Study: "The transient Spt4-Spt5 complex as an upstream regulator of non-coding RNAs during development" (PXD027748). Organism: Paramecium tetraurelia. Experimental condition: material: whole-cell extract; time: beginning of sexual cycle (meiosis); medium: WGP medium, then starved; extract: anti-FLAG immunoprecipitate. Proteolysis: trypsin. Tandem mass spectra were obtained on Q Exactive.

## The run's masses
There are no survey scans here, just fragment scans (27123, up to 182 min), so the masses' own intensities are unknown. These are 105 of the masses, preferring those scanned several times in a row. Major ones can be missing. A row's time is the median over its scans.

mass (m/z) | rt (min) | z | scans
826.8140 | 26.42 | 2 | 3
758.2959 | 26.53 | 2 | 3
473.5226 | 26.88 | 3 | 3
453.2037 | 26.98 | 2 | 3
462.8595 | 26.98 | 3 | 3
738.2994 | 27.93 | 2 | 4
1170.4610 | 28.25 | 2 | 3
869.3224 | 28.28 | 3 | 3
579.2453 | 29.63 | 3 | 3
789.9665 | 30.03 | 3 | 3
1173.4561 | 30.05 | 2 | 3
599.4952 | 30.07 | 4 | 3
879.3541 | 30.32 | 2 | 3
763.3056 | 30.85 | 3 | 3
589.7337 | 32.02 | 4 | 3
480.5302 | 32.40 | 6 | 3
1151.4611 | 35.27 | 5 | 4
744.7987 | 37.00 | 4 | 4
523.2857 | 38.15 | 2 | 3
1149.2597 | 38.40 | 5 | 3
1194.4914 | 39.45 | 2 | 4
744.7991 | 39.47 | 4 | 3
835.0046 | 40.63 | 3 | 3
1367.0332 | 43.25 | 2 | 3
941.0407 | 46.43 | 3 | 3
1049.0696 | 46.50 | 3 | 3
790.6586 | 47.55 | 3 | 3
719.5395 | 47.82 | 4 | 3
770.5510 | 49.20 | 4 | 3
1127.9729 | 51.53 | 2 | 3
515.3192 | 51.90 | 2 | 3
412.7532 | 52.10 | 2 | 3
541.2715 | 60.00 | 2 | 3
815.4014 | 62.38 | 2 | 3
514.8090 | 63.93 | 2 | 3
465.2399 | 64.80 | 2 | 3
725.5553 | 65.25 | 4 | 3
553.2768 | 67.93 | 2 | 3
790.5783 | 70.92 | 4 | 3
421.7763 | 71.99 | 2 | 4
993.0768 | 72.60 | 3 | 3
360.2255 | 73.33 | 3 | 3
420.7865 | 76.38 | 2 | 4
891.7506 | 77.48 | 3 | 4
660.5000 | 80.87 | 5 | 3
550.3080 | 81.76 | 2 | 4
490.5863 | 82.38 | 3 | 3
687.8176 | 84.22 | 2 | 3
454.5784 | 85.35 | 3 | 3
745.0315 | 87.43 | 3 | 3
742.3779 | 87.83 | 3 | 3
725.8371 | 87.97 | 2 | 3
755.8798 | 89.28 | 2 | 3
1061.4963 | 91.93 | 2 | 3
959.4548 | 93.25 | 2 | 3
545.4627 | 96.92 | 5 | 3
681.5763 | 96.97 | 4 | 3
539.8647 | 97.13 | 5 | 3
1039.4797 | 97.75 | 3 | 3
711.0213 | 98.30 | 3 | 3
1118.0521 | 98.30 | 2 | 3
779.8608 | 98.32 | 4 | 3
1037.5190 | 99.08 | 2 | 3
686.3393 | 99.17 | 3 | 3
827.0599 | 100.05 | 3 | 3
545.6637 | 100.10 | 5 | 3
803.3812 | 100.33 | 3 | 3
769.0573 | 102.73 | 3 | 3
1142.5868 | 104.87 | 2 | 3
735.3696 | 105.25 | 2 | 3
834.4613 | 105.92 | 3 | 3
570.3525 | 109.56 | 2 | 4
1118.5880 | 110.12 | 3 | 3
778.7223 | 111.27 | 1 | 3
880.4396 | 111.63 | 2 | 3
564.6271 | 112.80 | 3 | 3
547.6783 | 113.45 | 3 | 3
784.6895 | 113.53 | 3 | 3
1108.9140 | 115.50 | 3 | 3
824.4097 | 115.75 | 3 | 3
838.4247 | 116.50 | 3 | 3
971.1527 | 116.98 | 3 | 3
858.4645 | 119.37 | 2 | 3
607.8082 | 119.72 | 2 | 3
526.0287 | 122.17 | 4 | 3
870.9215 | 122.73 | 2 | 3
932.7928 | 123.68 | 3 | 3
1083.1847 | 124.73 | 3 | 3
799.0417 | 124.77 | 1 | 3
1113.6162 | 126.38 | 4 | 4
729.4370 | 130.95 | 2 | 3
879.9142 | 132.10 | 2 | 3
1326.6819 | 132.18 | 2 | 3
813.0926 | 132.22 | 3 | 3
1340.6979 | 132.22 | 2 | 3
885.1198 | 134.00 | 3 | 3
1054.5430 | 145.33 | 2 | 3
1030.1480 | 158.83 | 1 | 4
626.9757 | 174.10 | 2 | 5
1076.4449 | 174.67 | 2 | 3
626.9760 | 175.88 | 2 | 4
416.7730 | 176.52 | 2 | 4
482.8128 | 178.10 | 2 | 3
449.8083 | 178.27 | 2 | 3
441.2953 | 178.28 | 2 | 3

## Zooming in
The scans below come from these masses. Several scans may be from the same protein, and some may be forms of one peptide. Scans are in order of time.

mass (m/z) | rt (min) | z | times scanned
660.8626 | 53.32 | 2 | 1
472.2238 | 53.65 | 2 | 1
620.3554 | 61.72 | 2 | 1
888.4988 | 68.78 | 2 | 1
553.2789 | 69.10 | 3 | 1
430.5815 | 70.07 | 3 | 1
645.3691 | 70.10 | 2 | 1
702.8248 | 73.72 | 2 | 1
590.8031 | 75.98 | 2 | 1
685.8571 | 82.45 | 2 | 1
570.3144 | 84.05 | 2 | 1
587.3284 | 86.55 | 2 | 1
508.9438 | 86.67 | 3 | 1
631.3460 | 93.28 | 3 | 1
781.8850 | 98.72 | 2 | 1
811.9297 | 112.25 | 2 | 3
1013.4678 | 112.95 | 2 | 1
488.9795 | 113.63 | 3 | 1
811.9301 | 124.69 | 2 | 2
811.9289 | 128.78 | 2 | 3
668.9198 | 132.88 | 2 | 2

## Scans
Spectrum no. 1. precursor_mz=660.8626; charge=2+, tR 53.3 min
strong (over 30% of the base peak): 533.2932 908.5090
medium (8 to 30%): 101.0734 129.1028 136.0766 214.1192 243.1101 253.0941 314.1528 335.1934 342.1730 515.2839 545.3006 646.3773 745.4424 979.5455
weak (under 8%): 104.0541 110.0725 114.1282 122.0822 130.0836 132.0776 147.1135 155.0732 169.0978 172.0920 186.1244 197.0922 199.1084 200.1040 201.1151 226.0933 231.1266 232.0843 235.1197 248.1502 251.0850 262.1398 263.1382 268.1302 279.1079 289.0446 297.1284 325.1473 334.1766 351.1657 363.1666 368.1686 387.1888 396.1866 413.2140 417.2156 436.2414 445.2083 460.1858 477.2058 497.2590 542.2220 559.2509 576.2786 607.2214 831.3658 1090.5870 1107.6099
Assignments: 147.11 -> y1 | 335.19 -> y3 | 436.24 -> y4 | 533.29 -> y5 | 646.38 -> y6 | 745.44 -> y7 | 908.51 -> y8 | 979.55 -> y9 | 1107.61 -> y10 | 214.12 -> b2 | 342.17 -> b3 | 413.21 -> b4 | 576.28 -> b5 | 129.10 -> y1-H2O | 515.28 -> y5-H2O | 1090.59 -> y10-NH3 | 545.30 -> y10-H2O++ | 197.09 -> b2-NH3 | 325.15 -> b3-NH3 | 396.19 -> b4-NH3 | 559.25 -> b5-NH3 | 186.12 -> a2 | 199.11 -> internal PT | 200.10 -> internal QA | 243.11 -> internal NQ | 263.14 -> internal YV | 334.18 -> internal AYV | 363.17 -> internal QAY | 387.19 -> internal PTST | 477.21 -> internal NQAY | 136.08 -> imm Y
Peptide call: VNQAYVIPTSTK
How sure: secure

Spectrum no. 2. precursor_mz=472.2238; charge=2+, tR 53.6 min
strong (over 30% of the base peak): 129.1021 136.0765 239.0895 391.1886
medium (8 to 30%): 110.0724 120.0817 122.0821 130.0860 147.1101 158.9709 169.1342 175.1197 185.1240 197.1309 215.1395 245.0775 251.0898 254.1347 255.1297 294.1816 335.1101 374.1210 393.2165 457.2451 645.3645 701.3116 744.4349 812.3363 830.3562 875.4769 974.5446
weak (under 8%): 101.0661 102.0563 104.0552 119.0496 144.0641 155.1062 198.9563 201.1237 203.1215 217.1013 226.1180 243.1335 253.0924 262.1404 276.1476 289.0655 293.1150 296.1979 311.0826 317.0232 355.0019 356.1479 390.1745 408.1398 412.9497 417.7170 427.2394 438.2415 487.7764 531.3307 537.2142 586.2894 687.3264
Assignments: 147.11 -> y1 | 294.18 -> y2 | 457.25 -> y3 | 586.29 -> y4 | 701.31 -> y5 | 830.36 -> y6 | 243.13 -> b2 | 129.10 -> y1-H2O | 130.09 -> y1-NH3 | 812.34 -> y6-H2O | 215.14 -> a2 | 374.12 -> internal EDE | 408.14 -> internal DEY | 102.06 -> imm E | 120.08 -> imm F | 136.08 -> imm Y
Peptide call: IEDEYFK
How sure: secure

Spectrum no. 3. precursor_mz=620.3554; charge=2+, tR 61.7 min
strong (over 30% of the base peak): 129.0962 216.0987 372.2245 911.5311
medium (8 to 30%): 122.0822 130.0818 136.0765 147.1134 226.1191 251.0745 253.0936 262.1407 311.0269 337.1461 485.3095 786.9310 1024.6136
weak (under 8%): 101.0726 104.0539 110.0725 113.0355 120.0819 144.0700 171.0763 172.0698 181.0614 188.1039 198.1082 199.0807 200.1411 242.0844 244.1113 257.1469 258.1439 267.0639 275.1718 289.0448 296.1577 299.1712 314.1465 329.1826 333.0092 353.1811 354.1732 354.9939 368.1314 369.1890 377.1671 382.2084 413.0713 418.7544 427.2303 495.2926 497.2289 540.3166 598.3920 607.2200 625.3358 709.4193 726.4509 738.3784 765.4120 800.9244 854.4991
Assignments: 147.11 -> y1 | 275.17 -> y2 | 372.22 -> y3 | 485.31 -> y4 | 598.39 -> y5 | 726.45 -> y6 | 911.53 -> y8 | 1024.61 -> y9 | 216.10 -> b2 | 329.18 -> b3 | 258.14 -> y2-NH3 | 709.42 -> y6-NH3 | 738.38 -> b7-NH3 | 188.10 -> a2 | 226.12 -> internal PQ | 299.17 -> internal LGQ | 314.15 -> internal GQQ | 427.23 -> internal LGQQ | 101.07 -> imm Q
Peptide call: TNLGQQILPQK
How sure: secure

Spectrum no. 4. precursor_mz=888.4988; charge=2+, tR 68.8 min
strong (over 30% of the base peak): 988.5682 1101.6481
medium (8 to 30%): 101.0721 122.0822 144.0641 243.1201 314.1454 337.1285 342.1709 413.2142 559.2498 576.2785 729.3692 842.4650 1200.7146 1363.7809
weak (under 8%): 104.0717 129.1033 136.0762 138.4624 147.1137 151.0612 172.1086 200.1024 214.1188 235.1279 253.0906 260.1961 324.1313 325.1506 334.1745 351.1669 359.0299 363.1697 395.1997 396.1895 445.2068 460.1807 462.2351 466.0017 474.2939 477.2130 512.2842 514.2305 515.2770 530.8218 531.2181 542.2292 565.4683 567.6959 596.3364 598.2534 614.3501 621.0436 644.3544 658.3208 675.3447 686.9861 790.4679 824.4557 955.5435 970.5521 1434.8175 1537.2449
Against scan 1, this peptide measures about 455.27 Da heavier. Recurring here: that scan's b2, b4, b5 and y1. Moved by the same mass: that scan's y3 to 790.47 (y7 here), y5 to 988.57 (y9 here), y6 to 1101.65 (y10 here), y7 to 1200.71 (y11 here), y8 to 1363.78 (y12 here).
Assignments: 147.11 -> y1 | 260.20 -> y2 | 474.29 -> y4 | 790.47 -> y7 | 988.57 -> y9 | 1101.65 -> y10 | 1200.71 -> y11 | 1363.78 -> y12 | 1434.82 -> y13 | 214.12 -> b2 | 413.21 -> b4 | 576.28 -> b5 | 675.34 -> b6 | 129.10 -> y1-H2O | 970.55 -> y9-H2O | 325.15 -> b3-NH3 | 395.20 -> b4-H2O | 396.19 -> b4-NH3 | 559.25 -> b5-NH3 | 658.32 -> b6-NH3 | 172.11 -> internal QA-CO | 200.10 -> internal QA | 314.15 -> internal NQA | 334.17 -> internal AYV | 462.24 -> internal QAYV | 614.35 -> internal PTSTKV | 101.07 -> imm Q | 136.08 -> imm Y
Peptide call: VNQAYVIPTSTKVDIK
How sure: secure

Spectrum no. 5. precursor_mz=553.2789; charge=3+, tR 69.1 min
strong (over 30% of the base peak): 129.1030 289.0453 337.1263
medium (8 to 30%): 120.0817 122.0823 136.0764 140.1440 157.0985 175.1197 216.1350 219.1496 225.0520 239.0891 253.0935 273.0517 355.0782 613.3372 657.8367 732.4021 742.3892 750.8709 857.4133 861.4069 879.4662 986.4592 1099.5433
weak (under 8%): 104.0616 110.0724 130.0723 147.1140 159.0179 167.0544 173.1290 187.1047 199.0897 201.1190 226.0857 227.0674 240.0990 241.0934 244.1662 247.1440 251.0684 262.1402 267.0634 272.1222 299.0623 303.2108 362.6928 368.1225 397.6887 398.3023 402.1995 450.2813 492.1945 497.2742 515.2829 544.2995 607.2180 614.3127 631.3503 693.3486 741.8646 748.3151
Assignments: 175.12 -> y1 | 303.21 -> y2 | 450.28 -> y3 | 613.34 -> y4 | 742.39 -> y5 | 857.41 -> y6 | 986.46 -> y7 | 1099.54 -> y8 | 614.31 -> y9++ | 657.84 -> y10++ | 693.35 -> y11++ | 750.87 -> y12++ | 157.10 -> b2 | 272.12 -> b3 | 741.86 -> b13++ | 362.69 -> y5-H2O++ | 129.10 -> a2 | 216.14 -> internal SK | 402.20 -> internal DASK | 120.08 -> imm F | 136.08 -> imm Y
Peptide call: GVDASKIEDEYFKR selected as M+1
How sure: secure

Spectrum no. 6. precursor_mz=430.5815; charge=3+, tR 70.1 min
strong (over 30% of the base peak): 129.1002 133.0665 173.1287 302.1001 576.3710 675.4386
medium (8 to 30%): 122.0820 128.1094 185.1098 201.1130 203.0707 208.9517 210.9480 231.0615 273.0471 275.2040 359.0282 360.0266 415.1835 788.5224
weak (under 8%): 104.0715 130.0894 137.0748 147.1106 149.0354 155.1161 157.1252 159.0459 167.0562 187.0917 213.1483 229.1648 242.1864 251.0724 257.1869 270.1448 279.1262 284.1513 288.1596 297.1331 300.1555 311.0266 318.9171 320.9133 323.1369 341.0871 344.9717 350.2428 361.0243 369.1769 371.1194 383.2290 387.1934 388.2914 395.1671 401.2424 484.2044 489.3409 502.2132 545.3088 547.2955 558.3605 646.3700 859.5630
Assignments: 147.11 -> y1 | 275.20 -> y2 | 388.29 -> y3 | 489.34 -> y4 | 576.37 -> y5 | 675.44 -> y6 | 788.52 -> y7 | 859.56 -> y8 | 545.31 -> y10++ | 502.21 -> b5 | 558.36 -> y5-H2O | 484.20 -> b5-H2O | 173.13 -> a2 | 300.16 -> internal DAL | 302.10 -> internal DDA | 415.18 -> internal IDDA
Peptide call: SIDDALVSTIKK
How sure: secure

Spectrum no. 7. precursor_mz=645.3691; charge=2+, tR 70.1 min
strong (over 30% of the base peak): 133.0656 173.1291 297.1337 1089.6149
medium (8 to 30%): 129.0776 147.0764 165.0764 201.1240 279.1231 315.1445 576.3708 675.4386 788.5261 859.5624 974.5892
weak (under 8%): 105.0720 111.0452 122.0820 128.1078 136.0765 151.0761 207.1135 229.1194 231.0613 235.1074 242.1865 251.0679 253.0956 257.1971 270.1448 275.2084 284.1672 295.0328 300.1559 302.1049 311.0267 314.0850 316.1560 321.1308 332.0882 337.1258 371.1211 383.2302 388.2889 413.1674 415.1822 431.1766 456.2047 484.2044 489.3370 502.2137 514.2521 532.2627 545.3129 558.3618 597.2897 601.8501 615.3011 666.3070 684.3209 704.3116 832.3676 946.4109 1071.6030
Same neutral mass as scan 6, in a different charge state and at about the same time. The peaks in common include scan 6's y2, y3, y4, y5, y6, y7, y8 and y10++.
Assignments: 275.21 -> y2 | 388.29 -> y3 | 489.34 -> y4 | 576.37 -> y5 | 675.44 -> y6 | 788.53 -> y7 | 859.56 -> y8 | 974.59 -> y9 | 1089.61 -> y10 | 545.31 -> y10++ | 601.85 -> y11++ | 201.12 -> b2 | 316.16 -> b3 | 431.18 -> b4 | 502.21 -> b5 | 615.30 -> b6 | 257.20 -> y2-H2O | 558.36 -> y5-H2O | 1071.60 -> y10-H2O | 413.17 -> b4-H2O | 484.20 -> b5-H2O | 597.29 -> b6-H2O | 173.13 -> a2 | 300.16 -> internal DAL | 415.18 -> internal IDDA
Peptide call: SIDDALVSTIKK
How sure: secure

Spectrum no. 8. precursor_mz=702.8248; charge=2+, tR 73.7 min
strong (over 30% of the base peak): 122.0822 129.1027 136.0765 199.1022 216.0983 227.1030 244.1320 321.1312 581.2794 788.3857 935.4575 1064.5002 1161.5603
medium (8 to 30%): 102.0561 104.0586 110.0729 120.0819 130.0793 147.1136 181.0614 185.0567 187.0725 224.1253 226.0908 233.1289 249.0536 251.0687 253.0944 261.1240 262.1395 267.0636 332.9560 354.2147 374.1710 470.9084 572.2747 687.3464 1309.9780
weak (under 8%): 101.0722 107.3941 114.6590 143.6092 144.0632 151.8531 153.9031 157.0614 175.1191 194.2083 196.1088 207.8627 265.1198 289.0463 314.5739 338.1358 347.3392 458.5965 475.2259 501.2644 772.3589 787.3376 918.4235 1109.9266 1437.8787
Assignments: 147.11 -> y1 | 501.26 -> y4 | 687.35 -> y5 | 788.39 -> y6 | 935.46 -> y7 | 1064.50 -> y8 | 1161.56 -> y9 | 581.28 -> y9++ | 129.10 -> y1-H2O | 354.21 -> y3-H2O | 918.42 -> y7-NH3 | 572.27 -> y9-H2O++ | 216.10 -> a2 | 374.17 -> internal PEF | 102.06 -> imm E | 120.08 -> imm F
Peptide call: NEPEFTWEQPK
How sure: secure

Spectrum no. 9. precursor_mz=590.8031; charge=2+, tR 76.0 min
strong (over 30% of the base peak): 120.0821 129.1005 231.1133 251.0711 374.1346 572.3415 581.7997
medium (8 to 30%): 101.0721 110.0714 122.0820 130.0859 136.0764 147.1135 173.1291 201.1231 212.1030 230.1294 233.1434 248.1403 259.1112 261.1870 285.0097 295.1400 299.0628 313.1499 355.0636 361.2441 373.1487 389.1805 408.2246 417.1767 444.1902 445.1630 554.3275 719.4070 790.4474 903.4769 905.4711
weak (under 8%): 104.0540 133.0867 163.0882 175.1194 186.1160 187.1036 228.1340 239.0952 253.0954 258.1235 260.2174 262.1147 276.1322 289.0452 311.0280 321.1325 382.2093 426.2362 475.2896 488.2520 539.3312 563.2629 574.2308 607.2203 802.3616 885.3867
Assignments: 147.11 -> y1 | 361.24 -> y3 | 475.29 -> y4 | 572.34 -> y5 | 719.41 -> y6 | 790.45 -> y7 | 905.47 -> y8 | 276.13 -> b2 | 130.09 -> y1-NH3 | 554.33 -> y5-H2O | 258.12 -> b2-H2O | 259.11 -> b2-NH3 | 373.15 -> b3-H2O | 374.13 -> b3-NH3 | 444.19 -> b4-H2O | 802.36 -> b7-H2O | 101.07 -> a1 | 248.14 -> a2 | 581.80 -> precursor-H2O++ | 212.10 -> internal PN | 295.14 -> internal PNT-H2O | 313.15 -> internal PNT | 426.24 -> internal PNTI | 120.08 -> imm F
Peptide call: QFDAFPNTIK
How sure: secure

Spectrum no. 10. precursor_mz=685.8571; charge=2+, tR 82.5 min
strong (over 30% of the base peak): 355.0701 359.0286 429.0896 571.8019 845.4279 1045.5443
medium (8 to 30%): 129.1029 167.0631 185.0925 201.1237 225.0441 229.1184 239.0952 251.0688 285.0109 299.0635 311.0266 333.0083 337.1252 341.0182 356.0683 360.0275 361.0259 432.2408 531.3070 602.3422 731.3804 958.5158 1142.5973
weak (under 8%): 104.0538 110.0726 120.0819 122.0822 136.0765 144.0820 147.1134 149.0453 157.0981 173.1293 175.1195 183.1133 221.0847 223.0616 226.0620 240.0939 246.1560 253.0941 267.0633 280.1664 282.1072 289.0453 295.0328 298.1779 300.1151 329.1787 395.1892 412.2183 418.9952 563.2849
Assignments: 175.12 -> y1 | 246.16 -> y2 | 432.24 -> y3 | 531.31 -> y4 | 602.34 -> y5 | 731.38 -> y6 | 845.43 -> y7 | 958.52 -> y8 | 1045.54 -> y9 | 1142.60 -> y10 | 571.80 -> y10++ | 229.12 -> b2 | 563.28 -> y10-NH3++ | 395.19 -> b4-H2O | 201.12 -> a2 | 298.18 -> a3 | 412.22 -> internal PSLN
Peptide call: IDPSLNEAVWAR
How sure: secure

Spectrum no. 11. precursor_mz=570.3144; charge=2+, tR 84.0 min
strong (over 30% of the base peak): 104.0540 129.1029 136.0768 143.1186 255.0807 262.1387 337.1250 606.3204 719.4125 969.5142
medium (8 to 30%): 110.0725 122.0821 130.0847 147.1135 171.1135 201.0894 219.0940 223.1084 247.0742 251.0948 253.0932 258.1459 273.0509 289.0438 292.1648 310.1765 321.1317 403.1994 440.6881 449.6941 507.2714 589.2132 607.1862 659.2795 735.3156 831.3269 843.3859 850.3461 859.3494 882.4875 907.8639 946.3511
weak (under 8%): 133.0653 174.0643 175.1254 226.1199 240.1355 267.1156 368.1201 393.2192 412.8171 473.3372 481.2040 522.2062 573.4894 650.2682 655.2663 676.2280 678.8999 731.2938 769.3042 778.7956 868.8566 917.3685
Assignments: 393.22 -> y3 | 507.27 -> y4 | 719.41 -> y6 | 882.49 -> y7 | 969.51 -> y8 | 171.11 -> b2 | 258.15 -> b3 | 240.14 -> b3-H2O | 403.20 -> b4-H2O | 143.12 -> a2 | 136.08 -> imm Y
Peptide call: AVSYIVNFAR
How sure: secure

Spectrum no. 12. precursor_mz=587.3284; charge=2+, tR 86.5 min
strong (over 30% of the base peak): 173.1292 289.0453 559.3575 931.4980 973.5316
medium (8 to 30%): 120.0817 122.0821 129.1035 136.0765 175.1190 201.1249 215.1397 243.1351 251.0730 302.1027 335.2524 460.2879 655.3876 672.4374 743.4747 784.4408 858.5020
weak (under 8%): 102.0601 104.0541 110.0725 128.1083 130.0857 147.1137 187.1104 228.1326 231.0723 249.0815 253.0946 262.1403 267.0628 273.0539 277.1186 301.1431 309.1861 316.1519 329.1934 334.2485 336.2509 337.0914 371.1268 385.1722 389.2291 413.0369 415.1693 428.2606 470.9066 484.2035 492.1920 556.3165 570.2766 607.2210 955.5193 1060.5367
Assignments: 175.12 -> y1 | 460.29 -> y4 | 559.36 -> y5 | 672.44 -> y6 | 743.47 -> y7 | 858.50 -> y8 | 973.53 -> y9 | 201.12 -> b2 | 316.15 -> b3 | 955.52 -> y9-H2O | 484.20 -> b5-H2O | 173.13 -> a2 | 215.14 -> internal TI
Peptide call: SIDDALVATIR
How sure: secure

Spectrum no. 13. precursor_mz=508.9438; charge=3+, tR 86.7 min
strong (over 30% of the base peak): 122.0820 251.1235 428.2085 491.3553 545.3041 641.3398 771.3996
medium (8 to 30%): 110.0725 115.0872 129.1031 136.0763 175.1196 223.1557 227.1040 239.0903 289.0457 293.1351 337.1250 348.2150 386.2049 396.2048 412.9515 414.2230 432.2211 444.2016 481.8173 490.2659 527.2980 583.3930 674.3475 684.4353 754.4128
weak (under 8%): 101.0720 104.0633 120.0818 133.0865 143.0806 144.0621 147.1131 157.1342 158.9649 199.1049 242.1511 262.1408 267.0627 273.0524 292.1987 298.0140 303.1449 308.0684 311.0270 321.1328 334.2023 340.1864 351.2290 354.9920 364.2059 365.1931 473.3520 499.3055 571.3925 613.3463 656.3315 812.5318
Assignments: 175.12 -> y1 | 432.22 -> y3 | 545.30 -> y4 | 674.35 -> y5 | 771.40 -> y6 | 386.20 -> y6++ | 527.30 -> b4 | 641.34 -> b5 | 656.33 -> y5-H2O | 396.20 -> b3-H2O | 223.16 -> a2 | 499.31 -> a4 | 613.35 -> a5 | 340.19 -> internal LPE | 101.07 -> imm Q | 110.07 -> imm H | 136.08 -> imm Y
Peptide call: HIYINLPEIQER
How sure: secure

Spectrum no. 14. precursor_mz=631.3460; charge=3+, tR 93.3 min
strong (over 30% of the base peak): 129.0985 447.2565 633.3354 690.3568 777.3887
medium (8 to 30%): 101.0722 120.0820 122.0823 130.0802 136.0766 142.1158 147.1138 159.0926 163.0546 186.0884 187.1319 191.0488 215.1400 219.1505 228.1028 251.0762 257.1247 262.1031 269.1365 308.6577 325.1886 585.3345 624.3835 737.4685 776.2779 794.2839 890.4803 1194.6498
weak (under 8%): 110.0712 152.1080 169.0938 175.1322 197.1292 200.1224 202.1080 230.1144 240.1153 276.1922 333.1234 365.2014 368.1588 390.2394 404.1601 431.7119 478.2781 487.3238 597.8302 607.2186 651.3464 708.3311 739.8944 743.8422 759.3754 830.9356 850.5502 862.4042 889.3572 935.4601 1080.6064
Assignments: 147.11 -> y1 | 487.32 -> y4 | 624.38 -> y5 | 737.47 -> y6 | 850.55 -> y7 | 1080.61 -> y9 | 1194.65 -> y10 | 597.83 -> y10++ | 739.89 -> y13++ | 215.14 -> b2 | 830.94 -> y15-NH3++ | 197.13 -> b2-H2O | 325.19 -> b3-H2O | 101.07 -> imm Q | 110.07 -> imm H
Peptide call: LTQAGQVNDDIIHNLIK
How sure: secure

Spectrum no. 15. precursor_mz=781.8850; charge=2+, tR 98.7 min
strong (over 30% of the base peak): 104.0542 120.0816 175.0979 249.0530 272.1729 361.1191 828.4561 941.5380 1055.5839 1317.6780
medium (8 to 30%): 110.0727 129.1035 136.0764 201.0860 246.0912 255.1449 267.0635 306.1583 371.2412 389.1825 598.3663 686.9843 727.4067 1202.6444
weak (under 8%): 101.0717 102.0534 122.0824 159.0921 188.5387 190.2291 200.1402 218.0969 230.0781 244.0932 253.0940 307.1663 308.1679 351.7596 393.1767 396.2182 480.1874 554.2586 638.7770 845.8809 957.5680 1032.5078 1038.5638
Assignments: 272.17 -> y2 | 371.24 -> y3 | 598.37 -> y5 | 727.41 -> y6 | 828.46 -> y7 | 941.54 -> y8 | 1055.58 -> y9 | 1202.64 -> y10 | 1317.68 -> y11 | 246.09 -> b2 | 361.12 -> b3 | 255.14 -> y2-NH3 | 1038.56 -> y9-NH3 | 218.10 -> a2 | 230.08 -> internal ND | 244.09 -> internal EN | 102.05 -> imm E | 104.05 -> imm M | 120.08 -> imm F
Peptide call: MNDFNLTENLVPR
How sure: secure

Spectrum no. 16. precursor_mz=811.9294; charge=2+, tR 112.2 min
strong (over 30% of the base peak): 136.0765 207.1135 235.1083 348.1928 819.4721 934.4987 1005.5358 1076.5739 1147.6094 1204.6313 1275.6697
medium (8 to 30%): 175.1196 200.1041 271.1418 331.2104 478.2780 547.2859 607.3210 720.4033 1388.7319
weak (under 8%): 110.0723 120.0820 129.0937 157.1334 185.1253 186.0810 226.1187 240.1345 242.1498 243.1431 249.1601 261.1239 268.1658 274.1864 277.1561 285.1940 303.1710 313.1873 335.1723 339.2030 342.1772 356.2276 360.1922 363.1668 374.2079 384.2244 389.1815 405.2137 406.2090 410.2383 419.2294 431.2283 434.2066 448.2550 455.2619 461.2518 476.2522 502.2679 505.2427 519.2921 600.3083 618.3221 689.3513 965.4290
Assignments: no ion series assigned
Peptide call: unidentified

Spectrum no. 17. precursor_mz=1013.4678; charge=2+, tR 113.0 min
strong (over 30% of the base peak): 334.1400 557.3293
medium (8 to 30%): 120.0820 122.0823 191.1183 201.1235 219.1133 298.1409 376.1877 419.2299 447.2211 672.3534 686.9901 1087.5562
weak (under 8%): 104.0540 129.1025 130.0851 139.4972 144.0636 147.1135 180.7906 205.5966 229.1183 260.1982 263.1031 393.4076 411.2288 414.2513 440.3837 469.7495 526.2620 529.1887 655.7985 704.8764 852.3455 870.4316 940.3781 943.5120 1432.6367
Assignments: 147.11 -> y1 | 260.20 -> y2 | 557.33 -> y5 | 672.35 -> y6 | 943.51 -> y9 | 1087.56 -> y11 | 1432.64 -> y14 | 219.11 -> b2 | 334.14 -> b3 | 447.22 -> b4 | 129.10 -> y1-H2O | 130.09 -> y1-NH3 | 191.12 -> a2 | 419.23 -> a4 | 201.12 -> internal DL-CO | 229.12 -> internal DL | 263.10 -> internal FD | 298.14 -> internal PAE | 376.19 -> internal FDL | 120.08 -> imm F
Peptide call: AFDLFDDDGSGTIDPAELK
How sure: secure

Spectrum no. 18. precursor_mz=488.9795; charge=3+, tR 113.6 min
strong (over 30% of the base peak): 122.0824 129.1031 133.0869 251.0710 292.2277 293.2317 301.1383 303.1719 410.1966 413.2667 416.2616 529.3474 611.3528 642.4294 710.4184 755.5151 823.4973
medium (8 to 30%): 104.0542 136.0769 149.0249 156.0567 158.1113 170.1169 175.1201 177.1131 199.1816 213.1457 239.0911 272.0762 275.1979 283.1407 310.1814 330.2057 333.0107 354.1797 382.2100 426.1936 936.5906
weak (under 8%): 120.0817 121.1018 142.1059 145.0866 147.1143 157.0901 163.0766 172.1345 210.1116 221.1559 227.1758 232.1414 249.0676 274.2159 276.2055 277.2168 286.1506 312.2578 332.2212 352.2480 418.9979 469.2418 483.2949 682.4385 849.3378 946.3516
Assignments: 175.12 -> y1 | 232.14 -> y2 | 416.26 -> y4 | 529.35 -> y5 | 642.43 -> y6 | 755.52 -> y7 | 483.29 -> b5 | 611.35 -> b6 | 710.42 -> b7 | 823.50 -> b8 | 936.59 -> b9 | 286.15 -> y3-NH3 | 283.14 -> internal PGQ | 382.21 -> internal PGQV
Peptide call: KISPGQVLILLAGR
How sure: secure

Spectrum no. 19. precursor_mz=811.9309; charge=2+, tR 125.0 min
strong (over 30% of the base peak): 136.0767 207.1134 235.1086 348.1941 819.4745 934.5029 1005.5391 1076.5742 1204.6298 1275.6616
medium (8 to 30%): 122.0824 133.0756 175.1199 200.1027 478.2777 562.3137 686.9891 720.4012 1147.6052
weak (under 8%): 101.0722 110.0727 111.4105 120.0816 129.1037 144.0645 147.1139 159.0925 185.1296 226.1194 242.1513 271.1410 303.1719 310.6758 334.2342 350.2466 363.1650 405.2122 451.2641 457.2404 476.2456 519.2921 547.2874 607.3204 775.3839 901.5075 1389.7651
Assignments: no ion series assigned
Peptide call: unidentified

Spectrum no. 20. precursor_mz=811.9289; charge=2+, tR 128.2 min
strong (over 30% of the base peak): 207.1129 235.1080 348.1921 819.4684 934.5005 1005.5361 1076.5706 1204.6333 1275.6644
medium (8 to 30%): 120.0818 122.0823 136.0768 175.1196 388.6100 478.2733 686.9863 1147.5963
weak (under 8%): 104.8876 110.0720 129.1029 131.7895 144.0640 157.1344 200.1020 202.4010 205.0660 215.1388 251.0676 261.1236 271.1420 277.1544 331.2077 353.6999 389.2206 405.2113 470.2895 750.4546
Assignments: 405.21 -> b3 | 934.50 -> b8 | 1147.60 -> b10 | 1275.66 -> b11 | 129.10 -> y1-H2O | 120.08 -> imm F
Peptide call: KFEFSPVVVNQNSK
How sure: outside chance

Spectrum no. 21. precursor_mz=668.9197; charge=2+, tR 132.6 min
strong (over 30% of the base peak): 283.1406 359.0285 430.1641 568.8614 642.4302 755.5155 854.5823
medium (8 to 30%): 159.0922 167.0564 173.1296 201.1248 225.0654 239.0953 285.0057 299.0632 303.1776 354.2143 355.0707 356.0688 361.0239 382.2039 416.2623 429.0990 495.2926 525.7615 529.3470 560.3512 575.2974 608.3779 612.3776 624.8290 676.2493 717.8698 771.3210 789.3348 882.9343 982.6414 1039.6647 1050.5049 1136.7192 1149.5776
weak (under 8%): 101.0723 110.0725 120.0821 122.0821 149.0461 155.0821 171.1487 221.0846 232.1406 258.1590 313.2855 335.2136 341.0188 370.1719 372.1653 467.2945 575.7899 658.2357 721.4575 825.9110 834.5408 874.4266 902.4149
Compared with scan 18, the neutral mass is about 128.09 Da lighter. Shared peaks include scan 18's y2, y4, y5, y6 and y7.
Assignments: 232.14 -> y2 | 303.18 -> y3 | 416.26 -> y4 | 529.35 -> y5 | 642.43 -> y6 | 755.52 -> y7 | 854.58 -> y8 | 982.64 -> y9 | 1039.66 -> y10 | 1136.72 -> y11 | 568.86 -> y11++ | 612.38 -> y12++ | 201.12 -> b2 | 560.35 -> y11-NH3++ | 173.13 -> a2 | 155.08 -> internal PG | 283.14 -> internal PGQ | 370.17 -> internal SPGQ | 495.29 -> internal PGQVL | 608.38 -> internal PGQVLI | 101.07 -> imm Q
Peptide call: ISPGQVLILLAGR
How sure: secure

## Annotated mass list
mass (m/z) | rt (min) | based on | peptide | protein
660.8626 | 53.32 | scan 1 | VNQAYVIPTSTK | 60S ribosomal protein L6 (A0DP72)
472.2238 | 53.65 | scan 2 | IEDEYFK | 60S ribosomal protein L6 (A0DP72)
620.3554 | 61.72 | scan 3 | TNLGQQILPQK | methionine--tRNA ligase (A0CNK0)
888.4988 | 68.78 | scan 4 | VNQAYVIPTSTKVDIK | 60S ribosomal protein L6 (A0DP72)
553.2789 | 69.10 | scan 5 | GVDASKIEDEYFKR selected as M+1 | 60S ribosomal protein L6 (A0DP72)
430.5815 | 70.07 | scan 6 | SIDDALVSTIKK | 60S ribosomal protein L6 (A0DP72)
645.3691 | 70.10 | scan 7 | SIDDALVSTIKK | 60S ribosomal protein L6 (A0DP72)
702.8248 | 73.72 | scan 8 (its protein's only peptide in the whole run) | NEPEFTWEQPK | S-adenosylmethionine synthase (A0DQA5) (rests on one peptide)
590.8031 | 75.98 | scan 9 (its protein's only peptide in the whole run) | QFDAFPNTIK | STOP protein (A0C0X6) (rests on one peptide)
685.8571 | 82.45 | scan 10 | IDPSLNEAVWAR | 60S ribosomal protein L31 (A0DTB2)
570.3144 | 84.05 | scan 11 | AVSYIVNFAR | 60S ribosomal protein L31 (A0DTB2)
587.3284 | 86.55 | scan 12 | SIDDALVATIR | a variant or close relative of 60S ribosomal protein L6 (A0DP72)
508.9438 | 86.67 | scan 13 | HIYINLPEIQER | methionine--tRNA ligase (A0CNK0)
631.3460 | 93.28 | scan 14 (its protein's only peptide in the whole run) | LTQAGQVNDDIIHNLIK | Uncharacterized protein (A0D402) (rests on one peptide)
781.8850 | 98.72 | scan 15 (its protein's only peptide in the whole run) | MNDFNLTENLVPR | 39S ribosomal protein L41, mitochondrial (A0EDR4) (rests on one peptide)
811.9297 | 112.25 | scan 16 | unknown | -
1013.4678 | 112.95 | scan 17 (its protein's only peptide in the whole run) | AFDLFDDDGSGTIDPAELK | Centrin3b-from-infraciliary lattice (Q3SEI0) (rests on one peptide)
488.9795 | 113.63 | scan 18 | KISPGQVLILLAGR | 60S ribosomal protein L6 (A0DP72)
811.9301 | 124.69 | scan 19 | unknown | -
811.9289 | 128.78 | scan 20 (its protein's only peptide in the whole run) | KFEFSPVVVNQNSK (only a guess) | EF-hand domain-containing protein (A0D254), if the peptide is right (rests on one peptide)
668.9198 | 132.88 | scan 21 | ISPGQVLILLAGR | 60S ribosomal protein L6 (A0DP72)

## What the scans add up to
- Scans 1, 2, 4, 5, 6, 7, 12, 18 and 21: 8 peptides of 60S ribosomal protein L6 (GSPATT00019021001, A0DP72) or of its close relatives.
- Scans 3 and 13: 2 peptides of methionine--tRNA ligase (GSPATT00008809001, A0CNK0). These scans cover residues 258-268 and 455-466 of its 840 residues.
- Scans 10 and 11: 2 peptides of 60S ribosomal protein L31 (GSPATT00019972001, A0DTB2). These scans cover residues 291-300 and 310-321 of its 371 residues.